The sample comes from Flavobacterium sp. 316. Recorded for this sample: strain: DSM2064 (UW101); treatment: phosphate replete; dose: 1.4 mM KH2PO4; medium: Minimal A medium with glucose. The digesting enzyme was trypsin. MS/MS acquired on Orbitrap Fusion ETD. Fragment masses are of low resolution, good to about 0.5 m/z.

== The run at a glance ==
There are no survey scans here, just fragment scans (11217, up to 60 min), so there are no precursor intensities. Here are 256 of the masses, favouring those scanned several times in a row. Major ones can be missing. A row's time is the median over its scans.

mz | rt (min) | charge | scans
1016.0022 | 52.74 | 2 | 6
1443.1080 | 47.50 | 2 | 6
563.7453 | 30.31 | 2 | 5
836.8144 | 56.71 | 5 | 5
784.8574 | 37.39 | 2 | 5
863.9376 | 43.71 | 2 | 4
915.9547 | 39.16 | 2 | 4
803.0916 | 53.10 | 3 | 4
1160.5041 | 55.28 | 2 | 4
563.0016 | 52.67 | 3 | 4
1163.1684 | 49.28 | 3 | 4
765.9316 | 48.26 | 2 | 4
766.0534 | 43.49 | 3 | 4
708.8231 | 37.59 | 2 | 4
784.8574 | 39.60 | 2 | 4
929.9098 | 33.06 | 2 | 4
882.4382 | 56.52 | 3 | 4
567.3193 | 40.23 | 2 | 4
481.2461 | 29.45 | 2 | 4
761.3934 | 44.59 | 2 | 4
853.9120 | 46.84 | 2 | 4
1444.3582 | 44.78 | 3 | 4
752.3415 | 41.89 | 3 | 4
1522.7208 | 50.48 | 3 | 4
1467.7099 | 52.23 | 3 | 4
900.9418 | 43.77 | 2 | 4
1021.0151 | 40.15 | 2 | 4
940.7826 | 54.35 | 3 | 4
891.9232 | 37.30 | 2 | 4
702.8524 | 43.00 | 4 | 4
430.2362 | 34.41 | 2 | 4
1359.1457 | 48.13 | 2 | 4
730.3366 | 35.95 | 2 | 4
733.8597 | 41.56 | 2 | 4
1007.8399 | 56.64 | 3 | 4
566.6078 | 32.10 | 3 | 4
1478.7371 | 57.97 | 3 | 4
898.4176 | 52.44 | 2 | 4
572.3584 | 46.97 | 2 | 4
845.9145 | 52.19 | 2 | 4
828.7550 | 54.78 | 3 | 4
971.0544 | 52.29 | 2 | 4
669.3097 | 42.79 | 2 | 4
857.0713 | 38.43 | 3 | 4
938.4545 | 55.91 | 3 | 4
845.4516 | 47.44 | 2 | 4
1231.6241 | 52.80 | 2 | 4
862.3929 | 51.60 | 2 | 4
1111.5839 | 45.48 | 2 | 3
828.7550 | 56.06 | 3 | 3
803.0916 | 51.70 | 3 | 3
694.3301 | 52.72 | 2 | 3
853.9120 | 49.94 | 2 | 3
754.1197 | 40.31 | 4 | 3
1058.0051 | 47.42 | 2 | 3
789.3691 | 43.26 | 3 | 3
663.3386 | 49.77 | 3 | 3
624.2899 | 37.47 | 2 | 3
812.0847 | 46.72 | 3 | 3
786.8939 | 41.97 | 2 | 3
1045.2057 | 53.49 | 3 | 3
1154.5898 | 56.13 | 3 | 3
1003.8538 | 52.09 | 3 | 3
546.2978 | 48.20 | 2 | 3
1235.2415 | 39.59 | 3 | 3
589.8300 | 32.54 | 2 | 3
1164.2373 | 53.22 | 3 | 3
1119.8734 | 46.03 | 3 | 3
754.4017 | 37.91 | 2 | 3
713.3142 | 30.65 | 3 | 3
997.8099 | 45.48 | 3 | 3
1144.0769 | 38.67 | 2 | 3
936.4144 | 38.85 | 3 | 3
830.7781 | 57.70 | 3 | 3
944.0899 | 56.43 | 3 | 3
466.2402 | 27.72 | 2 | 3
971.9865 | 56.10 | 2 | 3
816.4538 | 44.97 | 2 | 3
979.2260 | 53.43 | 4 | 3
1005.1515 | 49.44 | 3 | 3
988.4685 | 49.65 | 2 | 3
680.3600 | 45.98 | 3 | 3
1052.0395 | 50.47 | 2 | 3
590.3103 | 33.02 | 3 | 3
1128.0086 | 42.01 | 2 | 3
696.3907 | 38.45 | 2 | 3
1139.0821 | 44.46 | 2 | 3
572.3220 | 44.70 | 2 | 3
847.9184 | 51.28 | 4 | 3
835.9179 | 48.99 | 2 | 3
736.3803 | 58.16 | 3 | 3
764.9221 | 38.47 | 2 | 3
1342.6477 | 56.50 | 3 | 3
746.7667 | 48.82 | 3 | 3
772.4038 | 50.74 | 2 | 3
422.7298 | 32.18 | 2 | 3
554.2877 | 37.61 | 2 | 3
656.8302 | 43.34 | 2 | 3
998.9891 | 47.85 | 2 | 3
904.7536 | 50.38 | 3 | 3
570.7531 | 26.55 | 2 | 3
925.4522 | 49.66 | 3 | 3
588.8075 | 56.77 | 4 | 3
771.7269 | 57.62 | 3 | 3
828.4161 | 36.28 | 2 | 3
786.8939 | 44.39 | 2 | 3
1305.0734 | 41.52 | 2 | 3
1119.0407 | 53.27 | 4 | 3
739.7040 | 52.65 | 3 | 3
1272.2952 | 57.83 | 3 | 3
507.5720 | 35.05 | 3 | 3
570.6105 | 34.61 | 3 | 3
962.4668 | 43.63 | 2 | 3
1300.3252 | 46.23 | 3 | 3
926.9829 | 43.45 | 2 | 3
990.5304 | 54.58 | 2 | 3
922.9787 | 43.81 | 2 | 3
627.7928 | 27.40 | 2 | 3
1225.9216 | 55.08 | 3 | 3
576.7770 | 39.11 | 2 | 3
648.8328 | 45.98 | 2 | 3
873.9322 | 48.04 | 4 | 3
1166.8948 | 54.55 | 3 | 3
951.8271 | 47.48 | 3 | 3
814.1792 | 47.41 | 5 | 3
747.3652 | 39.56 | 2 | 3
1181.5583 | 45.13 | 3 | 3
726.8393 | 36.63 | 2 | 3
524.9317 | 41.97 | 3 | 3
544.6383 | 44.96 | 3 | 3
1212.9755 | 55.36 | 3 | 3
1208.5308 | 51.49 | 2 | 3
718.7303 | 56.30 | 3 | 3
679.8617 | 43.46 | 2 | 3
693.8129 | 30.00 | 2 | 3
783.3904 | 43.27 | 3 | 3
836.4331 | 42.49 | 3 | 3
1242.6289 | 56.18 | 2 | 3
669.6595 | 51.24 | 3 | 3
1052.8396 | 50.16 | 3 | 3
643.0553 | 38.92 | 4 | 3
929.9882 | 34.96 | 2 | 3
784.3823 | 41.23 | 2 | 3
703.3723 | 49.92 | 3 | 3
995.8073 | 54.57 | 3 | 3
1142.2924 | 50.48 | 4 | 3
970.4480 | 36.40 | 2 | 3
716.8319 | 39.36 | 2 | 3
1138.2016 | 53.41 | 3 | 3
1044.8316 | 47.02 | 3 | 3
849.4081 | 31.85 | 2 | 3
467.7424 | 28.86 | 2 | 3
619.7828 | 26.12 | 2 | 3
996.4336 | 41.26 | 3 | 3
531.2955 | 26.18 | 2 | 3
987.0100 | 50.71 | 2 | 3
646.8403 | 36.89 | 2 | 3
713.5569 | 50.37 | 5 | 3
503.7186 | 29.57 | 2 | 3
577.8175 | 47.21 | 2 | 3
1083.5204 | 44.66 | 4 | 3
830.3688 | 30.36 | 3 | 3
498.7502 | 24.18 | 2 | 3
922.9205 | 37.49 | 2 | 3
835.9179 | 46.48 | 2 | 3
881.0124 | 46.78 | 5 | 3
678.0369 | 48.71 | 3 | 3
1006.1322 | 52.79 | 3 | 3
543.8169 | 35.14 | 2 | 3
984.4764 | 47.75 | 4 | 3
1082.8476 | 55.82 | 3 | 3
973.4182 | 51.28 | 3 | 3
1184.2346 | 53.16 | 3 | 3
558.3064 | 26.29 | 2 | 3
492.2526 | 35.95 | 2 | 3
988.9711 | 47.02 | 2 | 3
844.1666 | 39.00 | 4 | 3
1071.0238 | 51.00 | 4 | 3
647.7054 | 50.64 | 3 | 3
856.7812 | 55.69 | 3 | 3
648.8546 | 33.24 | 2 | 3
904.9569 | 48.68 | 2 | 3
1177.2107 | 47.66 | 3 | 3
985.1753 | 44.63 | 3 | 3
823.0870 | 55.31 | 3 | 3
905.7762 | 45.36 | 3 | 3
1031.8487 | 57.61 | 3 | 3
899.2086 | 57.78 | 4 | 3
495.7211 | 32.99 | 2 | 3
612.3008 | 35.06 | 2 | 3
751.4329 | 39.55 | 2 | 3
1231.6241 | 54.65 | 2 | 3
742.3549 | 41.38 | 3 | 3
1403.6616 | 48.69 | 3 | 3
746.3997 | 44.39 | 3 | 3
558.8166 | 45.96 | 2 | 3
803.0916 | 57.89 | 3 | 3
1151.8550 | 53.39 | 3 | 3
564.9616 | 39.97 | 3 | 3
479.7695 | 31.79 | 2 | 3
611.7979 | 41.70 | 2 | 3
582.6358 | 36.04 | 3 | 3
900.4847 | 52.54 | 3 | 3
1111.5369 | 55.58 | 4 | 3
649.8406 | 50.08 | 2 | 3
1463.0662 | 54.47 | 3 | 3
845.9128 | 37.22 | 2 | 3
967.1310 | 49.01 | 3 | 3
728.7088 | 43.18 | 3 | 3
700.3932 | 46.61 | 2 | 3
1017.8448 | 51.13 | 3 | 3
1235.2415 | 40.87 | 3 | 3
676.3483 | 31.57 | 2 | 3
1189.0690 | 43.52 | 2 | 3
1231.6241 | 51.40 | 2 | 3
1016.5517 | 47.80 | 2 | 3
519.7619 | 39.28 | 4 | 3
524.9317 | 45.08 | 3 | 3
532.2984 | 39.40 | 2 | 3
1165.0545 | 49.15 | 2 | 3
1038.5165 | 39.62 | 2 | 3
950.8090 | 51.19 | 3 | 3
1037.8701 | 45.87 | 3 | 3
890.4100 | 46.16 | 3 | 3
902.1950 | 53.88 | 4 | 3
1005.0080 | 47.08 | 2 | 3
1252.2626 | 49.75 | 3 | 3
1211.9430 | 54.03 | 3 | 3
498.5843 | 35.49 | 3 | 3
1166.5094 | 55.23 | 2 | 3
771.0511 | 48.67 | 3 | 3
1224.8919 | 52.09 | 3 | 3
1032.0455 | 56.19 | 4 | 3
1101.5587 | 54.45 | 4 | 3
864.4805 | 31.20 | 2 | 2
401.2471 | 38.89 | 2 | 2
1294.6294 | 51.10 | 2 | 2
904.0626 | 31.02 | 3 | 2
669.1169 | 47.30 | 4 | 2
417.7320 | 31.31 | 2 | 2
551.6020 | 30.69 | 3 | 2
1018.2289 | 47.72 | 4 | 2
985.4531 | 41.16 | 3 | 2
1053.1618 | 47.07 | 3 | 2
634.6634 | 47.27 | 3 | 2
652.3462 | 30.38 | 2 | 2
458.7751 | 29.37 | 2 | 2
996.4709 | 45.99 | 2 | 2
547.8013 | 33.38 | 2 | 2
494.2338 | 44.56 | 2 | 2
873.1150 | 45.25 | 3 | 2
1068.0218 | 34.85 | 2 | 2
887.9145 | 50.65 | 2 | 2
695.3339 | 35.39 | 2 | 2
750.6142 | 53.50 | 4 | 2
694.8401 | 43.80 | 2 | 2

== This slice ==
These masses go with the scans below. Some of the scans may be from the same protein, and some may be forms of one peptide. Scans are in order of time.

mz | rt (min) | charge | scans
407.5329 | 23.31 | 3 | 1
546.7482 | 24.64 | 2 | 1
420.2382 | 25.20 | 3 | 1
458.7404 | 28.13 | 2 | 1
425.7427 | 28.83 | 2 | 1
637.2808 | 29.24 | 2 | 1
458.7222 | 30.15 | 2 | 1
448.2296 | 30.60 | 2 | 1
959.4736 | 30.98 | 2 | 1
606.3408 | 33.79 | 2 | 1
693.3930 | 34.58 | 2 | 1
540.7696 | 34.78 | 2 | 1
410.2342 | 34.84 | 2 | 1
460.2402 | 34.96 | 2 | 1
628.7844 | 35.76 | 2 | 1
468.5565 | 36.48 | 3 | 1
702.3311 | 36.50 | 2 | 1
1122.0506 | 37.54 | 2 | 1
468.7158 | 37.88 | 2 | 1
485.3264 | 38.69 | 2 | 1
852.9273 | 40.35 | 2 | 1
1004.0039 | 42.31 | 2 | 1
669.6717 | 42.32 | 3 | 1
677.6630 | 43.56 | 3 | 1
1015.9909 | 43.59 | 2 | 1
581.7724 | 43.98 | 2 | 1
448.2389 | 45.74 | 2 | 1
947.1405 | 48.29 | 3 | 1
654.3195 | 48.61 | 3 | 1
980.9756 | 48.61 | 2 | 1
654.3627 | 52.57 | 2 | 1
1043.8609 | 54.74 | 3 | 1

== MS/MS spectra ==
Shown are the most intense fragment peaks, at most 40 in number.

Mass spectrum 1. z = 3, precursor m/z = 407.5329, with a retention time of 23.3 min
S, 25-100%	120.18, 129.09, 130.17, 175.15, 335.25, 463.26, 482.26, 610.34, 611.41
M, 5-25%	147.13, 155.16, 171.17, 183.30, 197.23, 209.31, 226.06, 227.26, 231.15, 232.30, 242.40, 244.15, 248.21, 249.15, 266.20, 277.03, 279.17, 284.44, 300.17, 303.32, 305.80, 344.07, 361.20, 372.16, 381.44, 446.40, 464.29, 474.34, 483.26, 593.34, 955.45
Leading candidate: HKDTEFC(cam)RK
Probability: 0.99
Lower-ranked matches: none
From: BadF-type ATPase (BB050_03001, A0A1G5HCK7, Flavobacterium anhuiense)
Marked peaks: imm F at 120.18, y1-H2O at 129.09, y1 at 147.13, y3++ at 232.30, b2-H2O at 248.21, b2 at 266.20, y2 at 303.32, y4++ at 305.80, y3 at 463.26, b4 at 482.26, b4 M+1 at 483.26, b5-H2O or y4-NH3 at 593.34, y4 at 610.34, y4 M+1 at 611.41, y7 at 955.45

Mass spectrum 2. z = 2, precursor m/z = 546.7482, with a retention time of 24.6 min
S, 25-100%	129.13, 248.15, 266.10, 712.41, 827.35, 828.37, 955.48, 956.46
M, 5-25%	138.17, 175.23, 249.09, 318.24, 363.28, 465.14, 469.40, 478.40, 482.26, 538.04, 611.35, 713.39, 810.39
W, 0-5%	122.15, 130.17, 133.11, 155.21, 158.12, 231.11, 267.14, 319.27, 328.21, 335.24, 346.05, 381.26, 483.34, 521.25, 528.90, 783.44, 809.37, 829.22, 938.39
Compared with scan 1, this peptide measures about 128.10 Da lighter. The peaks in common include scan 1's b2. Shifted by that mass: scan 1's y2 to 175.23 (y1 here), y3 to 335.24 (y2 here), y7 to 827.35 (y6 here).
Leading candidate: HKDTEFC(cam)R
Probability: 0.99
Lower-ranked matches: none
From: BadF-type ATPase (BB050_03001, A0A1G5HCK7, Flavobacterium anhuiense)
Marked peaks: y1-NH3 at 158.12, y1 at 175.23, b2-H2O at 248.15, b2 at 266.10, y2-NH3 at 318.24, y2 at 335.24, b3-H2O at 363.28, b3 at 381.26, b4-NH3 or y3-NH3 at 465.14, y7++ at 478.40, y3 or b4 at 482.26, precursor-H2O++ at 538.04, y4 or b5 at 611.35, y5 at 712.41, y5 M+1 at 713.39, y6-H2O at 809.37, y6-NH3 at 810.39, y6 at 827.35, y6 M+1 at 828.37, y7-NH3 at 938.39, y7 at 955.48, y7 M+1 at 956.46

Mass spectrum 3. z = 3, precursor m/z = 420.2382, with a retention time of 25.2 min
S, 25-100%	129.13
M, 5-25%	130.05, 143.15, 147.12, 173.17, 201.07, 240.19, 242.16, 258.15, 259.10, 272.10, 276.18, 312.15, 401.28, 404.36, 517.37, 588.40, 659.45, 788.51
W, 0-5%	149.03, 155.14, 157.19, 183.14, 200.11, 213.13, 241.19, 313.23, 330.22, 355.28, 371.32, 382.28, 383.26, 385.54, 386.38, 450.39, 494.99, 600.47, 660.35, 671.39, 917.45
Leading candidate: AKAAEEAALKEK
Probability: 0.99
Lower-ranked matches: none
From: Protein involved in gliding motility SprD (SAMN02927916_0929, A0ABY0LC92, Flavobacterium anhuiense)
Marked peaks: y1-H2O at 129.13, y1 at 147.12, b2-NH3 at 183.14, b2 at 200.11, y2-H2O at 258.15, y2 at 276.18, y3 at 404.36, y9++ at 494.99, y4 at 517.37, y5 at 588.40, b6 at 600.47, y6 at 659.45, y6 M+1 at 660.35, b7 at 671.39, y7 at 788.51, y8 at 917.45

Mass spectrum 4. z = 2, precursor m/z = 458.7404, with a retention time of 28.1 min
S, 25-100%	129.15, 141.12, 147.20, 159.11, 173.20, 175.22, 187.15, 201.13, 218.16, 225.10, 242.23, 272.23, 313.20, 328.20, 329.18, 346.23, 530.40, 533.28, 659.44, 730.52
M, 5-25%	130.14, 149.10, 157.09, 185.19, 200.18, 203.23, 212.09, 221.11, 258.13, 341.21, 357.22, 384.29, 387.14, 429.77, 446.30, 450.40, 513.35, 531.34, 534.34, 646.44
Leading candidate: ADAEALQAK
Probability: 0.99
Lower-ranked matches: none
From: Protein involved in gliding motility SprD (SAMN02927916_0929, A0ABY0LC92, Flavobacterium anhuiense)
Marked peaks: y1-H2O at 129.15, y1 at 147.20, a2 at 159.11, b2 at 187.15, y2-H2O at 200.18, y2 at 218.16, b3 at 258.13, y3-H2O at 328.20, y3 at 346.23, b4 at 387.14, y5-NH3 at 513.35, y5 at 530.40, y5 M+1 at 531.34, y6 at 659.44, y7 at 730.52

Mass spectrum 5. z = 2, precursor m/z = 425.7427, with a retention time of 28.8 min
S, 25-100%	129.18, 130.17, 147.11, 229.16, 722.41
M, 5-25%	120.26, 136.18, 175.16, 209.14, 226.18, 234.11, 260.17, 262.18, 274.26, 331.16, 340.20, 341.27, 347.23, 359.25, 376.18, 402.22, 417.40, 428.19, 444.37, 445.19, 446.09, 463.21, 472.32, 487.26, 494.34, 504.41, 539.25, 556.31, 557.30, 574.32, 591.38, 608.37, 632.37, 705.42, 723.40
Leading candidate: KNNFSLK
Probability: 0.99
Lower-ranked matches: none
From: TonB-linked outer membrane protein, SusC/RagA family (SAMN02927916_3564, A0ABY0M307, Flavobacterium anhuiense)
Marked peaks: y1-H2O at 129.18, y1 at 147.11, b2-NH3 at 226.18, y2 at 260.17, b3-NH3 at 340.20, y3 at 347.23, b4-NH3 at 487.26, y4 at 494.34, b4 at 504.41, b5-NH3 at 574.32, b5 at 591.38, y5 at 608.37, y6-NH3 at 705.42, y6 at 722.41

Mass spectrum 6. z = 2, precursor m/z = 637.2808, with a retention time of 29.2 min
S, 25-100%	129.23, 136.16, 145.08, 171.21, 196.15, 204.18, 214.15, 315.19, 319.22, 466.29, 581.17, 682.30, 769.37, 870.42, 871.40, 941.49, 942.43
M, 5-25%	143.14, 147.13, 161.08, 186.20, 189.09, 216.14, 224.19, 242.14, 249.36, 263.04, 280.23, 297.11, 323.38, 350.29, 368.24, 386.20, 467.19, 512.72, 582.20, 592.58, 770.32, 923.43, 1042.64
Leading candidate: GSTTGTSTDFDGK
Probability: 0.99
Lower-ranked matches: none
From: a variant or close relative of Ferric enterobactin receptor (pfeA_3, A0AAC9CZC4, Flavobacterium anhuiense)
Marked peaks: y1-H2O at 129.23, b2 at 145.08, y1 at 147.13, y2-H2O at 186.20, y2 at 204.18, y3 at 319.22, b5-H2O at 386.20, y4 at 466.29, y4 M+1 at 467.19, y5 at 581.17, y5 M+1 at 582.20, y6 at 682.30, y7 at 769.37, y7 M+1 at 770.32, y8 at 870.42, y8 M+1 at 871.40

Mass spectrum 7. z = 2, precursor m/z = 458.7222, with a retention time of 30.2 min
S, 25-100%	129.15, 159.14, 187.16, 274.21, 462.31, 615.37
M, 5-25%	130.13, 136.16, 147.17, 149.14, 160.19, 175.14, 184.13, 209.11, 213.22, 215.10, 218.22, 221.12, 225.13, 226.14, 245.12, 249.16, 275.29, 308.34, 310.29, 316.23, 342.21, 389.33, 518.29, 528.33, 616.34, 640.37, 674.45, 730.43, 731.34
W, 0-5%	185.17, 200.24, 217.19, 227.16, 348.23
Leading candidate: SVDPEDVR
Probability: 0.99
Lower-ranked matches: none
From: PKD domain-containing protein (SAMN02927916_3790, A0ABY0M0J6, Flavobacterium anhuiense)
Marked peaks: a2 at 159.14, y1 at 175.14, b2 at 187.16, y2 or a3 at 274.21, y5++ at 308.34, y3 at 389.33, y4 at 518.29, b5 at 528.33, y5 at 615.37, y5 M+1 at 616.34, y6 at 730.43, y6 M+1 at 731.34

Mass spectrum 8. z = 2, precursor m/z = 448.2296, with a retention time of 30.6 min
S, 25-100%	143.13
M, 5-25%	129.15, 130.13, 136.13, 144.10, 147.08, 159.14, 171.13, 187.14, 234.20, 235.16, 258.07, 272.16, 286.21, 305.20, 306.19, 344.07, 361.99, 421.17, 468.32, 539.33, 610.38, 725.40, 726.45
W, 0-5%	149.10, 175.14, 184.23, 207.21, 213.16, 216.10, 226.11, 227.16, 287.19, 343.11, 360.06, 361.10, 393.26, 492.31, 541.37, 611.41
Leading candidate: GIDAAYASK
Probability: 0.99
Lower-ranked matches: none
From: Ketol-acid reductoisomerase (NADP(+)) (ilvC, A0A444VYI4, Flavobacterium anhuiense)
Marked peaks: y1-H2O at 129.15, imm Y at 136.13, a2 at 143.13, y1 at 147.08, b2 at 171.13, y2-H2O at 216.10, y2 at 234.20, a3 at 258.07, b3 at 286.21, y3 at 305.20, y4 at 468.32, y5 at 539.33, y6 at 610.38, y6 M+1 at 611.41, y7 at 725.40, y7 M+1 at 726.45

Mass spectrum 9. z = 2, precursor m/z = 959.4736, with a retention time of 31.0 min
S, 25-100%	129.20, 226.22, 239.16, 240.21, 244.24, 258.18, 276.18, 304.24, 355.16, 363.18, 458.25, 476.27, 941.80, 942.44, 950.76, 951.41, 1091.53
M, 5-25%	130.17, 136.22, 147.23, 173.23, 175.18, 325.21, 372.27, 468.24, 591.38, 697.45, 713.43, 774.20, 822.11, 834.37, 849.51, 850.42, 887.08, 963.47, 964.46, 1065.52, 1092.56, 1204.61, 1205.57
Leading candidate: QKDLNDLKEENDLSEK
Probability: 0.99
Lower-ranked matches: none
From: Protein involved in gliding motility SprD (SAMN02927916_0929, A0ABY0LC92, Flavobacterium anhuiense)
Marked peaks: y1-H2O at 129.20, y1 at 147.23, b2-H2O at 239.16, b2-NH3 at 240.21, y2-H2O at 258.18, y2 at 276.18, b3-NH3 at 355.16, y3 at 363.18, b3 at 372.27, y4-H2O at 458.25, b4-NH3 at 468.24, y4 at 476.27, y5 at 591.38, b6-NH3 at 697.45, y13++ at 774.20, b14++ at 822.11, y7 at 834.37, precursor-H2O++ at 950.76, precursor-NH3++ at 951.41, y8 at 963.47, y9 at 1091.53, y9 M+1 at 1092.56, y10 at 1204.61, y10 M+1 at 1205.57

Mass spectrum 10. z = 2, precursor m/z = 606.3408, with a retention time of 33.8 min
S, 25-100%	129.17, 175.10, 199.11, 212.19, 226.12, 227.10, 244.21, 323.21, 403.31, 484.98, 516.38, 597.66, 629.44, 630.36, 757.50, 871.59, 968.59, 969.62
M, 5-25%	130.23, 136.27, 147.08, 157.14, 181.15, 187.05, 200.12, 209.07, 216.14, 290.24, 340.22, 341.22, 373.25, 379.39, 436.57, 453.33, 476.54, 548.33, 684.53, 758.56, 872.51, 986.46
Leading candidate: ENPNKLLIDR
Probability: 0.99
Lower-ranked matches: none
From: a variant or close relative of Beta sliding clamp (dnaN, A0A1G5IXQ5, Flavobacterium anhuiense)
Marked peaks: y1-H2O at 157.14, y1 at 175.10, a2 at 216.14, b2-H2O at 226.12, b2 at 244.21, y2 at 290.24, b3-H2O at 323.21, b3 at 341.22, y6++ at 379.39, y3 at 403.31, y7++ at 436.57, y8++ at 484.98, y4 at 516.38, precursor-H2O++ at 597.66, y5 at 629.44, y5 M+1 at 630.36, y6 at 757.50, y6 M+1 at 758.56, y7 at 871.59, y7 M+1 at 872.51, y8 at 968.59, y8 M+1 at 969.62

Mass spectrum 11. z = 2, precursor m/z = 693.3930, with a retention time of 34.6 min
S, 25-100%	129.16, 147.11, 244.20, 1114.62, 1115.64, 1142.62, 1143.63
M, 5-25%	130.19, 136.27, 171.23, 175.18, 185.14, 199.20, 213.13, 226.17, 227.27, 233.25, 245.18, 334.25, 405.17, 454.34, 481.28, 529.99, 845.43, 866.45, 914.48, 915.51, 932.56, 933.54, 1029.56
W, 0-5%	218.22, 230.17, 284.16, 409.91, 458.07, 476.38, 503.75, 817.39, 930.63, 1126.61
Leading candidate: IVDRTPYSPLPK
Probability: 0.99
Lower-ranked matches: none
From: Uncharacterized protein (BB050_00569, A0AAC9GGW8, Flavobacterium anhuiense)
Marked peaks: y1-H2O at 129.16, imm Y at 136.27, y1 at 147.11, a2 at 185.14, b2 at 213.13, y2-H2O at 226.17, y2 at 244.20, y4 at 454.34, y9++ at 529.99, a7 at 817.39, b7 at 845.43, b8-H2O at 914.48, b8 at 932.56, b8 M+1 at 933.54, b9 at 1029.56, a10 at 1114.62, b10 at 1142.62, b10 M+1 at 1143.63

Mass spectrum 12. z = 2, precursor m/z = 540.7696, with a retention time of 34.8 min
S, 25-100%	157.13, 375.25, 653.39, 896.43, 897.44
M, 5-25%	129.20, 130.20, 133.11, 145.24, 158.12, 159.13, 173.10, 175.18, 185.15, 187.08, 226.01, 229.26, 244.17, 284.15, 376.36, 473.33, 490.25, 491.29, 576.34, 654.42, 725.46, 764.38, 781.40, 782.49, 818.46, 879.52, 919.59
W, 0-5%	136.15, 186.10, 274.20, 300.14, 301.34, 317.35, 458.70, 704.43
Leading candidate: AIDQYDSIR
Probability: 0.99
Lower-ranked matches: none
From: a variant or close relative of Uncharacterized protein (BB050_00569, A0AAC9GGW8, Flavobacterium anhuiense)
Marked peaks: imm Y at 136.15, a2 or y1-H2O at 157.13, y1 at 175.18, b2 at 185.15, b3 at 300.14, y3 at 375.25, y3 M+1 at 376.36, y4-NH3 at 473.33, y4 at 490.25, y4 M+1 at 491.29, y5 at 653.39, y5 M+1 at 654.42, y6-NH3 at 764.38, y6 at 781.40, y6 M+1 at 782.49, y7-NH3 at 879.52, y7 at 896.43, y7 M+1 at 897.44

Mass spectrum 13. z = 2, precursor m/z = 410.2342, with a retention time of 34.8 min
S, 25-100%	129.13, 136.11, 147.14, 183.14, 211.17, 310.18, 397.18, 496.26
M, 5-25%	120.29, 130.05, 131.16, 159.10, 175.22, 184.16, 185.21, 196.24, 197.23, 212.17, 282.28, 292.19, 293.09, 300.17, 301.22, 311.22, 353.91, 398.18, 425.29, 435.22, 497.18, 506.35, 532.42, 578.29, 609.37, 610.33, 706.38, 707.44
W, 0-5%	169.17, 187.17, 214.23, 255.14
Leading candidate: IPIADYK
Probability: 0.99
Lower-ranked matches: none
From: PKD domain-containing protein (SAMN02927916_3790, A0ABY0M0J6, Flavobacterium anhuiense)
Marked peaks: y1-H2O at 129.13, imm Y at 136.11, y1 at 147.14, a2 at 183.14, b2 at 211.17, y2-H2O at 292.19, y2 at 310.18, y6++ at 353.91, y3 at 425.29, y4 at 496.26, y4 M+1 at 497.18, y5 at 609.37, y5 M+1 at 610.33, y6 at 706.38, y6 M+1 at 707.44

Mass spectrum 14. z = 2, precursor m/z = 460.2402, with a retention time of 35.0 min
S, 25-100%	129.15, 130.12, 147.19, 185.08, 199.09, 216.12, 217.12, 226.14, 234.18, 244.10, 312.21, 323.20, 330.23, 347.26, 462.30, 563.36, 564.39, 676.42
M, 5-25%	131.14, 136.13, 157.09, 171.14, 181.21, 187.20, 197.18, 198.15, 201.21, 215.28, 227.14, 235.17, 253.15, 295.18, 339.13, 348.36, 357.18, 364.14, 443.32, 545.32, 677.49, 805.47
Leading candidate: NELTDLSK
Probability: 0.99
Lower-ranked matches: none
From: Uncharacterized protein (BB050_00569, A0AAC9GGW8, Flavobacterium anhuiense)
Marked peaks: y1-H2O at 129.15, y1 at 147.19, a2 at 216.12, b2-H2O at 226.14, y2 at 234.18, b2 at 244.10, b3-H2O at 339.13, y3 at 347.26, b3 at 357.18, y4 at 462.30, y5-H2O or a5 at 545.32, y5 at 563.36, y5 M+1 at 564.39, y6 at 676.42, y6 M+1 at 677.49, y7 at 805.47

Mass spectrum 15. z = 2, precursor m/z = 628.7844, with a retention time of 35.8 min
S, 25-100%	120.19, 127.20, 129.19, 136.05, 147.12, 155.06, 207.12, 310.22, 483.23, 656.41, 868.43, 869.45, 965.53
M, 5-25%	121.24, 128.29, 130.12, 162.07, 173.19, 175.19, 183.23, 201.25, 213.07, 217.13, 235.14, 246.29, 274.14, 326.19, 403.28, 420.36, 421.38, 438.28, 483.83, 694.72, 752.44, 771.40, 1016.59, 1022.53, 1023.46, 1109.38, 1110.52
Leading candidate: FSGPPDSMQYK
Probability: 0.99
Lower-ranked matches: none
From: Uncharacterized protein (BB050_00569, A0AAC9GGW8, Flavobacterium anhuiense)
Marked peaks: y1-H2O at 129.19, imm Y at 136.05, y1 at 147.12, a2 at 207.12, b2-H2O at 217.13, b2 at 235.14, b3-H2O at 274.14, y2 at 310.22, y3-H2O at 420.36, y3 at 438.28, y8++ at 483.23, y5 at 656.41, y6 at 771.40, y7 at 868.43, y7 M+1 at 869.45, y8 at 965.53, y9 at 1022.53, y9 M+1 at 1023.46, b10 at 1110.52

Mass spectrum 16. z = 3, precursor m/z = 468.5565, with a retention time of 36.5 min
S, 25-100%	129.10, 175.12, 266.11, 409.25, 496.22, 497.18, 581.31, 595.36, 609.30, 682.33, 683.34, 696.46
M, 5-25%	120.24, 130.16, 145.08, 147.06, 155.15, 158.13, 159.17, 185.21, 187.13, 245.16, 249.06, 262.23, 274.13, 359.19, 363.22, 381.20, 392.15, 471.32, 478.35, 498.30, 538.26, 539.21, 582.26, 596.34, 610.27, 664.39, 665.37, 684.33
Leading candidate: HQDDIISGEFSR
Probability: 0.99
Lower-ranked matches: none
From: Ketol-acid reductoisomerase (NADP(+)) (ilvC, A0A444VYI4, Flavobacterium anhuiense)
Marked peaks: imm F at 120.24, y1-NH3 at 158.13, y1 at 175.12, y2-NH3 at 245.16, y2 at 262.23, b2 at 266.11, b3-H2O at 363.22, b3 at 381.20, y3 at 409.25, b4 at 496.22, b4 M+1 at 497.18, y4 at 538.26, a5 at 581.31, y5 at 595.36, y5 M+1 at 596.34, b5 at 609.30, b5 M+1 at 610.27, y6 at 682.33, y6 M+1 at 683.34

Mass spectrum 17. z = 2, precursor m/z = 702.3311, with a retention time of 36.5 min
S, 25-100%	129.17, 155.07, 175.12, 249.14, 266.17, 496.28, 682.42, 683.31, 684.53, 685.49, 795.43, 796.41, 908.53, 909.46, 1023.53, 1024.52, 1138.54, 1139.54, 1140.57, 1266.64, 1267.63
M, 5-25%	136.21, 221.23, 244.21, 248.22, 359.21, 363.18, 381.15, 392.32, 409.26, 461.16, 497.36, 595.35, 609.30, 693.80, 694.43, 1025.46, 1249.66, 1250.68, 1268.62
The same neutral mass as scan 16, in a different charge state and at about the same time. Shared peaks include that scan's b2, b3, b4, b5, y1, y3, y5 and y6.
Leading candidate: HQDDIISGEFSR
Probability: 0.99
Lower-ranked matches: none
From: Ketol-acid reductoisomerase (NADP(+)) (ilvC, A0A444VYI4, Flavobacterium anhuiense)
Marked peaks: y1 at 175.12, y2-H2O at 244.21, b2-H2O at 248.22, b2-NH3 at 249.14, b2 at 266.17, b3-H2O at 363.18, b3 at 381.15, y3-NH3 at 392.32, y3 at 409.26, b4 at 496.28, b4 M+1 at 497.36, y5 at 595.35, b5 at 609.30, y6 at 682.42, y7 at 795.43, y8 at 908.53, y9 at 1023.53, y9 M+1 at 1024.52, y10 at 1138.54, y11-NH3 at 1249.66, y11-NH3 M+1 at 1250.68, y11 at 1266.64

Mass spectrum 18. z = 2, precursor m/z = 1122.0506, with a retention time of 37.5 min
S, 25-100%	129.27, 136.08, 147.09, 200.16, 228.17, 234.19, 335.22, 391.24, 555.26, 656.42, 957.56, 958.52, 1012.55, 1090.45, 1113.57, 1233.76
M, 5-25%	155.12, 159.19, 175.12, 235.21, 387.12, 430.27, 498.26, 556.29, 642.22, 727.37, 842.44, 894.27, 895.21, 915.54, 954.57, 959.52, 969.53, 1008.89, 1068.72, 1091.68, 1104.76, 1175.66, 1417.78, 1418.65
Leading candidate: unassigned

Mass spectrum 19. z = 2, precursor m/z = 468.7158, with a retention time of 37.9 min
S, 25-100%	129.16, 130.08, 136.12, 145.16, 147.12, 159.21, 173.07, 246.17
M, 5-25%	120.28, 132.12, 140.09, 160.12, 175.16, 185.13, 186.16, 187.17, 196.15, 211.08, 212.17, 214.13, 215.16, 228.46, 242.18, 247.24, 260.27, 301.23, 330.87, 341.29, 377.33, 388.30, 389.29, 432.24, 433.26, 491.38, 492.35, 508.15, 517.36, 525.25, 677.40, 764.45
Leading candidate: DGSWNMVK
Probability: 0.99
Lower-ranked matches: none
From: PKD domain-containing protein (SAMN02927916_3790, A0ABY0M0J6, Flavobacterium anhuiense)
Marked peaks: y1-H2O at 129.16, a2 at 145.16, y1 at 147.12, imm W at 159.21, b2 at 173.07, b3-H2O at 242.18, y2 at 246.17, b3 at 260.27, y3 at 377.33, y4 at 491.38, y4 M+1 at 492.35, y5 at 677.40, y6 at 764.45

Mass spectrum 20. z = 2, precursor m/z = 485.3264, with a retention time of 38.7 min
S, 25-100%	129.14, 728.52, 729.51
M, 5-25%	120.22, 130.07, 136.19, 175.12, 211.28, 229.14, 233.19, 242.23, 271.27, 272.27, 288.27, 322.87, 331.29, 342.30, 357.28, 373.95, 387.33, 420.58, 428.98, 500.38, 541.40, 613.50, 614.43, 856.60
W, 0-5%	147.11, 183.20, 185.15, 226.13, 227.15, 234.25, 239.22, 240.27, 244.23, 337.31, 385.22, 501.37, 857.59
Leading candidate: IKDILVLR
Probability: 0.99
Lower-ranked matches: none
From: PKD domain-containing protein (SAMN02927916_3790, A0ABY0M0J6, Flavobacterium anhuiense)
Marked peaks: y1 at 175.12, b2 at 242.23, y2-NH3 at 271.27, y2 at 288.27, b3 at 357.28, y3 at 387.33, y7++ at 428.98, y4 at 500.38, y4 M+1 at 501.37, y5 at 613.50, y5 M+1 at 614.43, y6 at 728.52, y6 M+1 at 729.51, y7 at 856.60, y7 M+1 at 857.59

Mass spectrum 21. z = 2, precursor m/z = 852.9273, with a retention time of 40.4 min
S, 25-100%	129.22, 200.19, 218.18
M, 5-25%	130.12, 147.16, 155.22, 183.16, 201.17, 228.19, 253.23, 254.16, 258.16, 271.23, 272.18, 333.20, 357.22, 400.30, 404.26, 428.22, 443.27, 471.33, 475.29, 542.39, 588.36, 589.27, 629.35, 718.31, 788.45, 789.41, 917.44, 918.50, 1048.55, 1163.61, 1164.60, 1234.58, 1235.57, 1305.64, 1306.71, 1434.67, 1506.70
Leading candidate: AKAEAADMQ(deam)SILAADAK
Probability: 0.80
Lower-ranked matches: another sequence or form - 0.20
From: Protein involved in gliding motility SprD (SAMN02927916_0929, A0ABY0LC92, Flavobacterium anhuiense), if the peptide is right
Marked peaks: y1-H2O at 129.22, y1 at 147.16, b2-NH3 at 183.16, b2 at 200.19, y2 at 218.18, b3-H2O at 253.23, b3 at 271.23, y3 at 333.20, b4 at 400.30, y4 at 404.26, a5 at 443.27, b5 at 471.33, y5 at 475.29, b6 at 542.39, y6 at 588.36, y6 M+1 at 589.27, a7 at 629.35, y14++ at 718.31, y8 or b8 at 788.45, b9 or y9 at 917.44, y10 at 1048.55, y11 at 1163.61, y11 M+1 at 1164.60, y12 at 1234.58, y12 M+1 at 1235.57, y13 at 1305.64, y13 M+1 at 1306.71, y14 at 1434.67

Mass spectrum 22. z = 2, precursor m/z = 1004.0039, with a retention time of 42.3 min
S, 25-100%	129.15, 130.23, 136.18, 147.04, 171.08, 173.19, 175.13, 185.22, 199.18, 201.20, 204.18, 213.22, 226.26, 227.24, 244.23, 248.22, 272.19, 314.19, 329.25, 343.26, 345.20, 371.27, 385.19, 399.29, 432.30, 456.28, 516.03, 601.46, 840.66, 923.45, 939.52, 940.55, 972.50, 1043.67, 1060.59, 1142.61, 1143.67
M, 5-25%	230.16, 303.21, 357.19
Leading candidate: VIDGVGFQMHNTYLSPTK
Probability: 0.99
Lower-ranked matches: none
From: Beta-xylanase (NU08_4555, A0A444VS20, Flavobacterium anhuiense)
Marked peaks: y1-H2O at 129.15, imm Y at 136.18, y1 at 147.04, a2 at 185.22, b2 at 213.22, y2-H2O at 230.16, y2 at 248.22, y3 at 345.20, a4 at 357.19, b4 at 385.19, y4 at 432.30, a5 at 456.28, y15++ at 840.66, y8 at 923.45, y9 at 1060.59

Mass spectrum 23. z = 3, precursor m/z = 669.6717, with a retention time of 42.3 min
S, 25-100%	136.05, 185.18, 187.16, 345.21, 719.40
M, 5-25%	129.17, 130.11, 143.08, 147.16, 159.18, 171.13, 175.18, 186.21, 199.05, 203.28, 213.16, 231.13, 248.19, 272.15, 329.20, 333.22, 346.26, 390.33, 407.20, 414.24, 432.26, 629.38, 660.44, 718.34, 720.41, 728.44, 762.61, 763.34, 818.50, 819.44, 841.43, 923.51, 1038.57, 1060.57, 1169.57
The same neutral mass as scan 22, at another charge and at about the same time. Recurring here: that scan's b2, y1, y2, y3, y4, y8 and y9.
Leading candidate: VIDGVGFQMHNTYLSPTK
Probability: 0.99
Lower-ranked matches: none
From: Beta-xylanase (NU08_4555, A0A444VS20, Flavobacterium anhuiense)
Marked peaks: y1-H2O at 129.17, imm Y at 136.05, y1 at 147.16, a2 at 185.18, b2 at 213.16, y2-NH3 at 231.13, y2 at 248.19, y3 at 345.21, y4-H2O at 414.24, y4 at 432.26, y11++ at 660.44, y13++ at 762.61, y8 at 923.51, y9 at 1060.57

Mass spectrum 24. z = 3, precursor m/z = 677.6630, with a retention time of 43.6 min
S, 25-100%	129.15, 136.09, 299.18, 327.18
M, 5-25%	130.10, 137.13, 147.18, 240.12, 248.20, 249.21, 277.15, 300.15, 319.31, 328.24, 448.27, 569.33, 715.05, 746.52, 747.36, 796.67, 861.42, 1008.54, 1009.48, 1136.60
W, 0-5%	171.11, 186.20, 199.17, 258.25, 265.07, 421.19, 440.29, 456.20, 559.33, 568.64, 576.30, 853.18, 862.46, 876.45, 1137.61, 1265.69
Leading candidate: YYIYYEKFDGLQEATK
Probability: 0.99
Lower-ranked matches: none
From: Protein involved in gliding motility SprD (SAMN02927916_0929, A0ABY0LC92, Flavobacterium anhuiense)
Marked peaks: y1-H2O at 129.15, imm Y at 136.09, y1 at 147.18, y2 at 248.20, a2 at 299.18, y3 at 319.31, b2 at 327.18, b3 at 440.29, y4 at 448.27, y5-NH3 at 559.33, y5 at 576.30, y12++ at 715.05, y7 at 746.52, y13++ at 796.67, y14++ at 853.18, y8 at 861.42, y8 M+1 at 862.46, y9 at 1008.54, y9 M+1 at 1009.48, y10 at 1136.60, y10 M+1 at 1137.61, y11 at 1265.69

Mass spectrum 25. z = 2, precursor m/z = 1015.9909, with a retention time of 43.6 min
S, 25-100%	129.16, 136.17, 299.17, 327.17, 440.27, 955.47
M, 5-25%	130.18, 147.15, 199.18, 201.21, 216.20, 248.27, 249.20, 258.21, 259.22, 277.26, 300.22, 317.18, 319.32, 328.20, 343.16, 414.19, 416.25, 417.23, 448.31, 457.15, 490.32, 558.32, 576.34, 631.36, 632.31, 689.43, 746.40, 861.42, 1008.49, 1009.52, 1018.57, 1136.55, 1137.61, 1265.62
Same neutral mass as scan 24, at another charge and at about the same time. The peaks in common include scan 24's y3, y4, y5, y7, y8, y9, y10 and y11.
Leading candidate: YYIYYEKFDGLQEATK
Probability: 0.99
Lower-ranked matches: none
From: Protein involved in gliding motility SprD (SAMN02927916_0929, A0ABY0LC92, Flavobacterium anhuiense)
Marked peaks: y1-H2O at 129.16, y1 at 147.15, y2 at 248.27, a2 at 299.17, y3 at 319.32, b2 at 327.17, b3 at 440.27, y4 at 448.31, y5-H2O at 558.32, y5 at 576.34, y6 at 689.43, y7 at 746.40, y8 at 861.42, y9 at 1008.49, y9 M+1 at 1009.52, y10 at 1136.55, y10 M+1 at 1137.61, y11 at 1265.62

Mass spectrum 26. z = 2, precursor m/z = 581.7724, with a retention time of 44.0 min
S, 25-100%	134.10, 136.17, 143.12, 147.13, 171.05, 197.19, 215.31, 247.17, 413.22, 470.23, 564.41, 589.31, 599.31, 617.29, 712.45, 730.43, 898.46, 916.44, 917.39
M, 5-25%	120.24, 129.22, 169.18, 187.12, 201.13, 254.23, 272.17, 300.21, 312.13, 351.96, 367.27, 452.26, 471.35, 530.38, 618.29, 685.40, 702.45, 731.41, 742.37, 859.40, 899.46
Leading candidate: SSHTGFLEGLD
Probability: 0.99
Lower-ranked matches: none
From: a variant or close relative of Beta-xylanase (NU08_4555, A0A444VS20, Flavobacterium anhuiense)
Marked peaks: imm F at 120.24, y1 at 134.10, a2 at 147.13, y2 at 247.17, b3 at 312.13, b4 at 413.22, b5-H2O at 452.26, b5 at 470.23, b6-H2O at 599.31, b6 at 617.29, b6 M+1 at 618.29, b7-H2O at 712.45, b7 at 730.43, b7 M+1 at 731.41, b8 at 859.40, b9-H2O at 898.46, b9-H2O M+1 at 899.46, b9 at 916.44, b9 M+1 at 917.39

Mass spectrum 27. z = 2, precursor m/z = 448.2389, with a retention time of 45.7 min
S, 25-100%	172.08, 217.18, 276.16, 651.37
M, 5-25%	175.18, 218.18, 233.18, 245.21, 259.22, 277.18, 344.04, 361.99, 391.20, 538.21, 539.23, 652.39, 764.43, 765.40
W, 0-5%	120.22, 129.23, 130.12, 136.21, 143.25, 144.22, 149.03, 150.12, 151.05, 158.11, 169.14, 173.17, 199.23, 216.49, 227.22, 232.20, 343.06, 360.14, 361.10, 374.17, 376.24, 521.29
Leading candidate: MLLFDTR
Probability: 0.99
Lower-ranked matches: none
From: N5-carboxyaminoimidazole ribonucleotide synthase (purK, A0ABY0LZH6, Flavobacterium anhuiense)
Marked peaks: imm F at 120.22, y1-NH3 at 158.11, y1 at 175.18, a2 at 217.18, b2-H2O at 227.22, b2 at 245.21, y2-NH3 at 259.22, y2 at 276.16, y3-NH3 at 374.17, y3 at 391.20, y4-NH3 at 521.29, y4 at 538.21, y4 M+1 at 539.23, y5 at 651.37, y5 M+1 at 652.39, y6 at 764.43, y6 M+1 at 765.40

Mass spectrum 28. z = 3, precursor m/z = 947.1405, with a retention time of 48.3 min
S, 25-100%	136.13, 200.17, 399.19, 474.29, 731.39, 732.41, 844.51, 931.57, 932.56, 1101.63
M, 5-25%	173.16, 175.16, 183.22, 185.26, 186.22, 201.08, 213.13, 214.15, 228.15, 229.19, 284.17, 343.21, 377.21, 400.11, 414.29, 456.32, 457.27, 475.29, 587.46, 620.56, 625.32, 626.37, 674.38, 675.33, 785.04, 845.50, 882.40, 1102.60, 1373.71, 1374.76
Leading candidate: NLPDADPESGLGSNVGSQGLSIGSLPTTR
Probability: 0.90
Lower-ranked matches: none
From: TonB-linked outer membrane protein, SusC/RagA family (SAMN02927916_3564, A0ABY0M307, Flavobacterium anhuiense)
Marked peaks: y1 at 175.16, a2 at 200.17, b2 at 228.15, y3 at 377.21, y4-H2O at 456.32, y4-NH3 at 457.27, y4 at 474.29, y4 M+1 at 475.29, y5 at 587.46, y6 at 674.38, y7 at 731.39, y7 M+1 at 732.41, y16-H2O++ at 785.04, y8 at 844.51, y8 M+1 at 845.50, y9 at 931.57, y9 M+1 at 932.56, y11 at 1101.63, y11 M+1 at 1102.60, y14 at 1373.71, y14 M+1 at 1374.76

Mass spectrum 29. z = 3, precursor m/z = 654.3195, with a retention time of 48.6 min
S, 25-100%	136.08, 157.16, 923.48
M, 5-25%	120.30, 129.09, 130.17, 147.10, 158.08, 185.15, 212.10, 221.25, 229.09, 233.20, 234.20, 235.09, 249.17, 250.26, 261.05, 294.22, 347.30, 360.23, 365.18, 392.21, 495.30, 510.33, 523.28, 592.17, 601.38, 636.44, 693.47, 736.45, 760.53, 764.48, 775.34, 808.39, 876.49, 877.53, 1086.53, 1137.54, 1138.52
Leading candidate: ALNNYTFDFDHIYLSK
Probability: 0.99
Lower-ranked matches: none
From: PKD domain-containing protein (SAMN02927916_3790, A0ABY0M0J6, Flavobacterium anhuiense)
Marked peaks: imm F at 120.30, y1-H2O at 129.09, imm Y at 136.08, y1 at 147.10, a2 at 157.16, b2 at 185.15, y2 at 234.20, y3 at 347.30, y4 at 510.33, b10++ at 601.38, y11++ at 693.47, y6 at 760.53, b9 at 1086.53, y9 at 1137.54, y9 M+1 at 1138.52

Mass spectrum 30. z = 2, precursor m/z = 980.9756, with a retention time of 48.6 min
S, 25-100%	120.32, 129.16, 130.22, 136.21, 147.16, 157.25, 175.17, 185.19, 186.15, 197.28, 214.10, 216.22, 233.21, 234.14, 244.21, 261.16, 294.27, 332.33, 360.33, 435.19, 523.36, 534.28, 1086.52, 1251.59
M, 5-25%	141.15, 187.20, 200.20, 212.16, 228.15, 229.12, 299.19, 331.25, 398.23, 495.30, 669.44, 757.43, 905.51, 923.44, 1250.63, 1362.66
The same neutral mass as scan 29, in a different charge state and at about the same time. Shared peaks include scan 29's b2, b9 and y1.
Leading candidate: ALNNYTFDFDHIYLSK
Probability: 0.90
Lower-ranked matches: none
From: PKD domain-containing protein (SAMN02927916_3790, A0ABY0M0J6, Flavobacterium anhuiense)
Marked peaks: imm F at 120.32, y1-H2O at 129.16, imm Y at 136.21, y1 at 147.16, a2 at 157.25, b2 at 185.19, y2-H2O at 216.22, b3 at 299.19, b9 at 1086.52

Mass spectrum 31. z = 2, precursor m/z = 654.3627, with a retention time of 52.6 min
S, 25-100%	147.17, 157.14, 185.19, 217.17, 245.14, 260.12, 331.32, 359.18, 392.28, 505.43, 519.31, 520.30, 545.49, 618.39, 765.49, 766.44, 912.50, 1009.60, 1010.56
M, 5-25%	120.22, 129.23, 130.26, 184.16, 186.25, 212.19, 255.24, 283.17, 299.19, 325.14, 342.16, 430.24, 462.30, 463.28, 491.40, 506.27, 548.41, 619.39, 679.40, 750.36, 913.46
Leading candidate: LANPFFVGMAIK
Probability: 0.99
Lower-ranked matches: none
From: Beta-xylanase (NU08_4555, A0A444VS20, Flavobacterium anhuiense)
Marked peaks: imm F at 120.22, y1-H2O at 129.23, y1 at 147.17, a2 at 157.14, b2 at 185.19, y2 at 260.12, b3 at 299.19, y3 at 331.32, y4 at 462.30, y9++ at 505.43, y5 at 519.31, y5 M+1 at 520.30, y6 at 618.39, y6 M+1 at 619.39, y7 at 765.49, y7 M+1 at 766.44, y8 at 912.50, y8 M+1 at 913.46, y9 at 1009.60, y9 M+1 at 1010.56

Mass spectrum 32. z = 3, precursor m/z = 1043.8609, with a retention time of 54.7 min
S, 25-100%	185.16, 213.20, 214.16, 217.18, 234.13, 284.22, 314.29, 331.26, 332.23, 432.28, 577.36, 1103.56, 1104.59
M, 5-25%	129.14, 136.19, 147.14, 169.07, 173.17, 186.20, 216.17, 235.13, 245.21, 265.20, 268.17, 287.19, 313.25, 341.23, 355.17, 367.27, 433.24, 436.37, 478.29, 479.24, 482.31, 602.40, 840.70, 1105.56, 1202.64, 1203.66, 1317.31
Leading candidate: VLATNPFSYLSAGEPGWHVPEQFGITPSK
Probability: 0.90
Lower-ranked matches: none
From: Uncharacterized protein (BB050_00569, A0AAC9GGW8, Flavobacterium anhuiense)
Marked peaks: y1-H2O at 129.14, imm Y at 136.19, y1 at 147.14, a2 at 185.16, b2 at 213.20, y2-H2O at 216.17, y2 at 234.13, b3 at 284.22, y3-H2O at 313.25, y3-NH3 at 314.29, y3 at 331.26, b4-H2O at 367.27, y4 at 432.28, b5-NH3 at 482.31, y6 at 602.40, y15++ at 840.70, y10 at 1103.56, y10 M+1 at 1104.59, y11 at 1202.64

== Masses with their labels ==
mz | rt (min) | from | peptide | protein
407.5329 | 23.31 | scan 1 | HKDTEFC(cam)RK | BadF-type ATPase (A0A1G5HCK7)
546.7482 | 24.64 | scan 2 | HKDTEFC(cam)R | BadF-type ATPase (A0A1G5HCK7)
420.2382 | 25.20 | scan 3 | AKAAEEAALKEK | Protein involved in gliding motility SprD (A0ABY0LC92)
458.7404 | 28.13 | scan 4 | ADAEALQAK | Protein involved in gliding motility SprD (A0ABY0LC92)
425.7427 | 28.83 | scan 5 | KNNFSLK | TonB-linked outer membrane protein, SusC/RagA family (A0ABY0M307)
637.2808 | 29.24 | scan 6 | GSTTGTSTDFDGK | a variant or close relative of Ferric enterobactin receptor (A0AAC9CZC4)
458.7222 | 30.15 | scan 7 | SVDPEDVR | PKD domain-containing protein (A0ABY0M0J6)
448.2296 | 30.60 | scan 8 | GIDAAYASK | ilvC
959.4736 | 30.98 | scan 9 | QKDLNDLKEENDLSEK | Protein involved in gliding motility SprD (A0ABY0LC92)
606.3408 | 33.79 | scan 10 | ENPNKLLIDR | a variant or close relative of dnaN
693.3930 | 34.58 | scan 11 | IVDRTPYSPLPK | Uncharacterized protein (A0AAC9GGW8)
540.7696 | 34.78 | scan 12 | AIDQYDSIR | a variant or close relative of Uncharacterized protein (A0AAC9GGW8)
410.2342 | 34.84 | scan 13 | IPIADYK | PKD domain-containing protein (A0ABY0M0J6)
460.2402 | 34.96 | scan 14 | NELTDLSK | Uncharacterized protein (A0AAC9GGW8)
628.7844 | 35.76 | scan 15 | FSGPPDSMQYK | Uncharacterized protein (A0AAC9GGW8)
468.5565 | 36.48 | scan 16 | HQDDIISGEFSR | ilvC
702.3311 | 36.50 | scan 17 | HQDDIISGEFSR | ilvC
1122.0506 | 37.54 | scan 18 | unknown | -
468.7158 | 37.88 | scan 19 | DGSWNMVK | PKD domain-containing protein (A0ABY0M0J6)
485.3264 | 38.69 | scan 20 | IKDILVLR | PKD domain-containing protein (A0ABY0M0J6)
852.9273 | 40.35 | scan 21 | AKAEAADMQ(deam)SILAADAK (uncertain) | Protein involved in gliding motility SprD (A0ABY0LC92), if the peptide is right
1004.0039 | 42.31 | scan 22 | VIDGVGFQMHNTYLSPTK | Beta-xylanase (A0A444VS20)
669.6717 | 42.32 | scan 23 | VIDGVGFQMHNTYLSPTK | Beta-xylanase (A0A444VS20)
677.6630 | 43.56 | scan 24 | YYIYYEKFDGLQEATK | Protein involved in gliding motility SprD (A0ABY0LC92)
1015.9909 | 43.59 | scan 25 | YYIYYEKFDGLQEATK | Protein involved in gliding motility SprD (A0ABY0LC92)
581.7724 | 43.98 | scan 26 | SSHTGFLEGLD | a variant or close relative of Beta-xylanase (A0A444VS20)
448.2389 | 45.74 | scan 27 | MLLFDTR | purK
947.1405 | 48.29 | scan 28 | NLPDADPESGLGSNVGSQGLSIGSLPTTR | TonB-linked outer membrane protein, SusC/RagA family (A0ABY0M307)
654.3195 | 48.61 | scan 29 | ALNNYTFDFDHIYLSK | PKD domain-containing protein (A0ABY0M0J6)
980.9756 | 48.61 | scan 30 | ALNNYTFDFDHIYLSK | PKD domain-containing protein (A0ABY0M0J6)
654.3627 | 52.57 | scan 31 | LANPFFVGMAIK | Beta-xylanase (A0A444VS20)
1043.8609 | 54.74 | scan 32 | VLATNPFSYLSAGEPGWHVPEQFGITPSK | Uncharacterized protein (A0AAC9GGW8)

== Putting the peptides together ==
- Scans 1 and 2: 2 peptides of BadF-type ATPase (BB050_03001, A0A1G5HCK7, Flavobacterium anhuiense). These scans cover residues 206-214 of its 283 residues.
- Scans 3, 4, 9, 24 and 25: 4 peptides of Protein involved in gliding motility SprD (SAMN02927916_0929, A0ABY0LC92, Flavobacterium anhuiense). These scans cover residues 526-534, 702-713, 1328-1343 and 1543-1558 of its 1579 residues. Scan 21 may belong here too.
- Scans 5 and 28: 2 peptides of TonB-linked outer membrane protein, SusC/RagA family (SAMN02927916_3564, A0ABY0M307, Flavobacterium anhuiense). These scans cover residues 399-405 and 1046-1074 of its 1084 residues.
- Scans 7, 13, 19, 20, 29 and 30: 5 peptides of PKD domain-containing protein (SAMN02927916_3790, A0ABY0M0J6, Flavobacterium anhuiense). These scans cover residues 243-257 and 268-299 of its 299 residues.
- Scans 8, 16 and 17: 2 peptides of Ketol-acid reductoisomerase (NADP(+)) (ilvC, A0A444VYI4, Flavobacterium anhuiense). These scans cover residues 244-252 and 303-314 of its 489 residues.
- Scans 11, 12, 14, 15 and 32: 5 peptides of Uncharacterized protein (BB050_00569, A0AAC9GGW8, Flavobacterium anhuiense) or of its close relatives.
- Scans 22, 23, 26 and 31: 3 peptides of Beta-xylanase (NU08_4555, A0A444VS20, Flavobacterium anhuiense) or of its close relatives.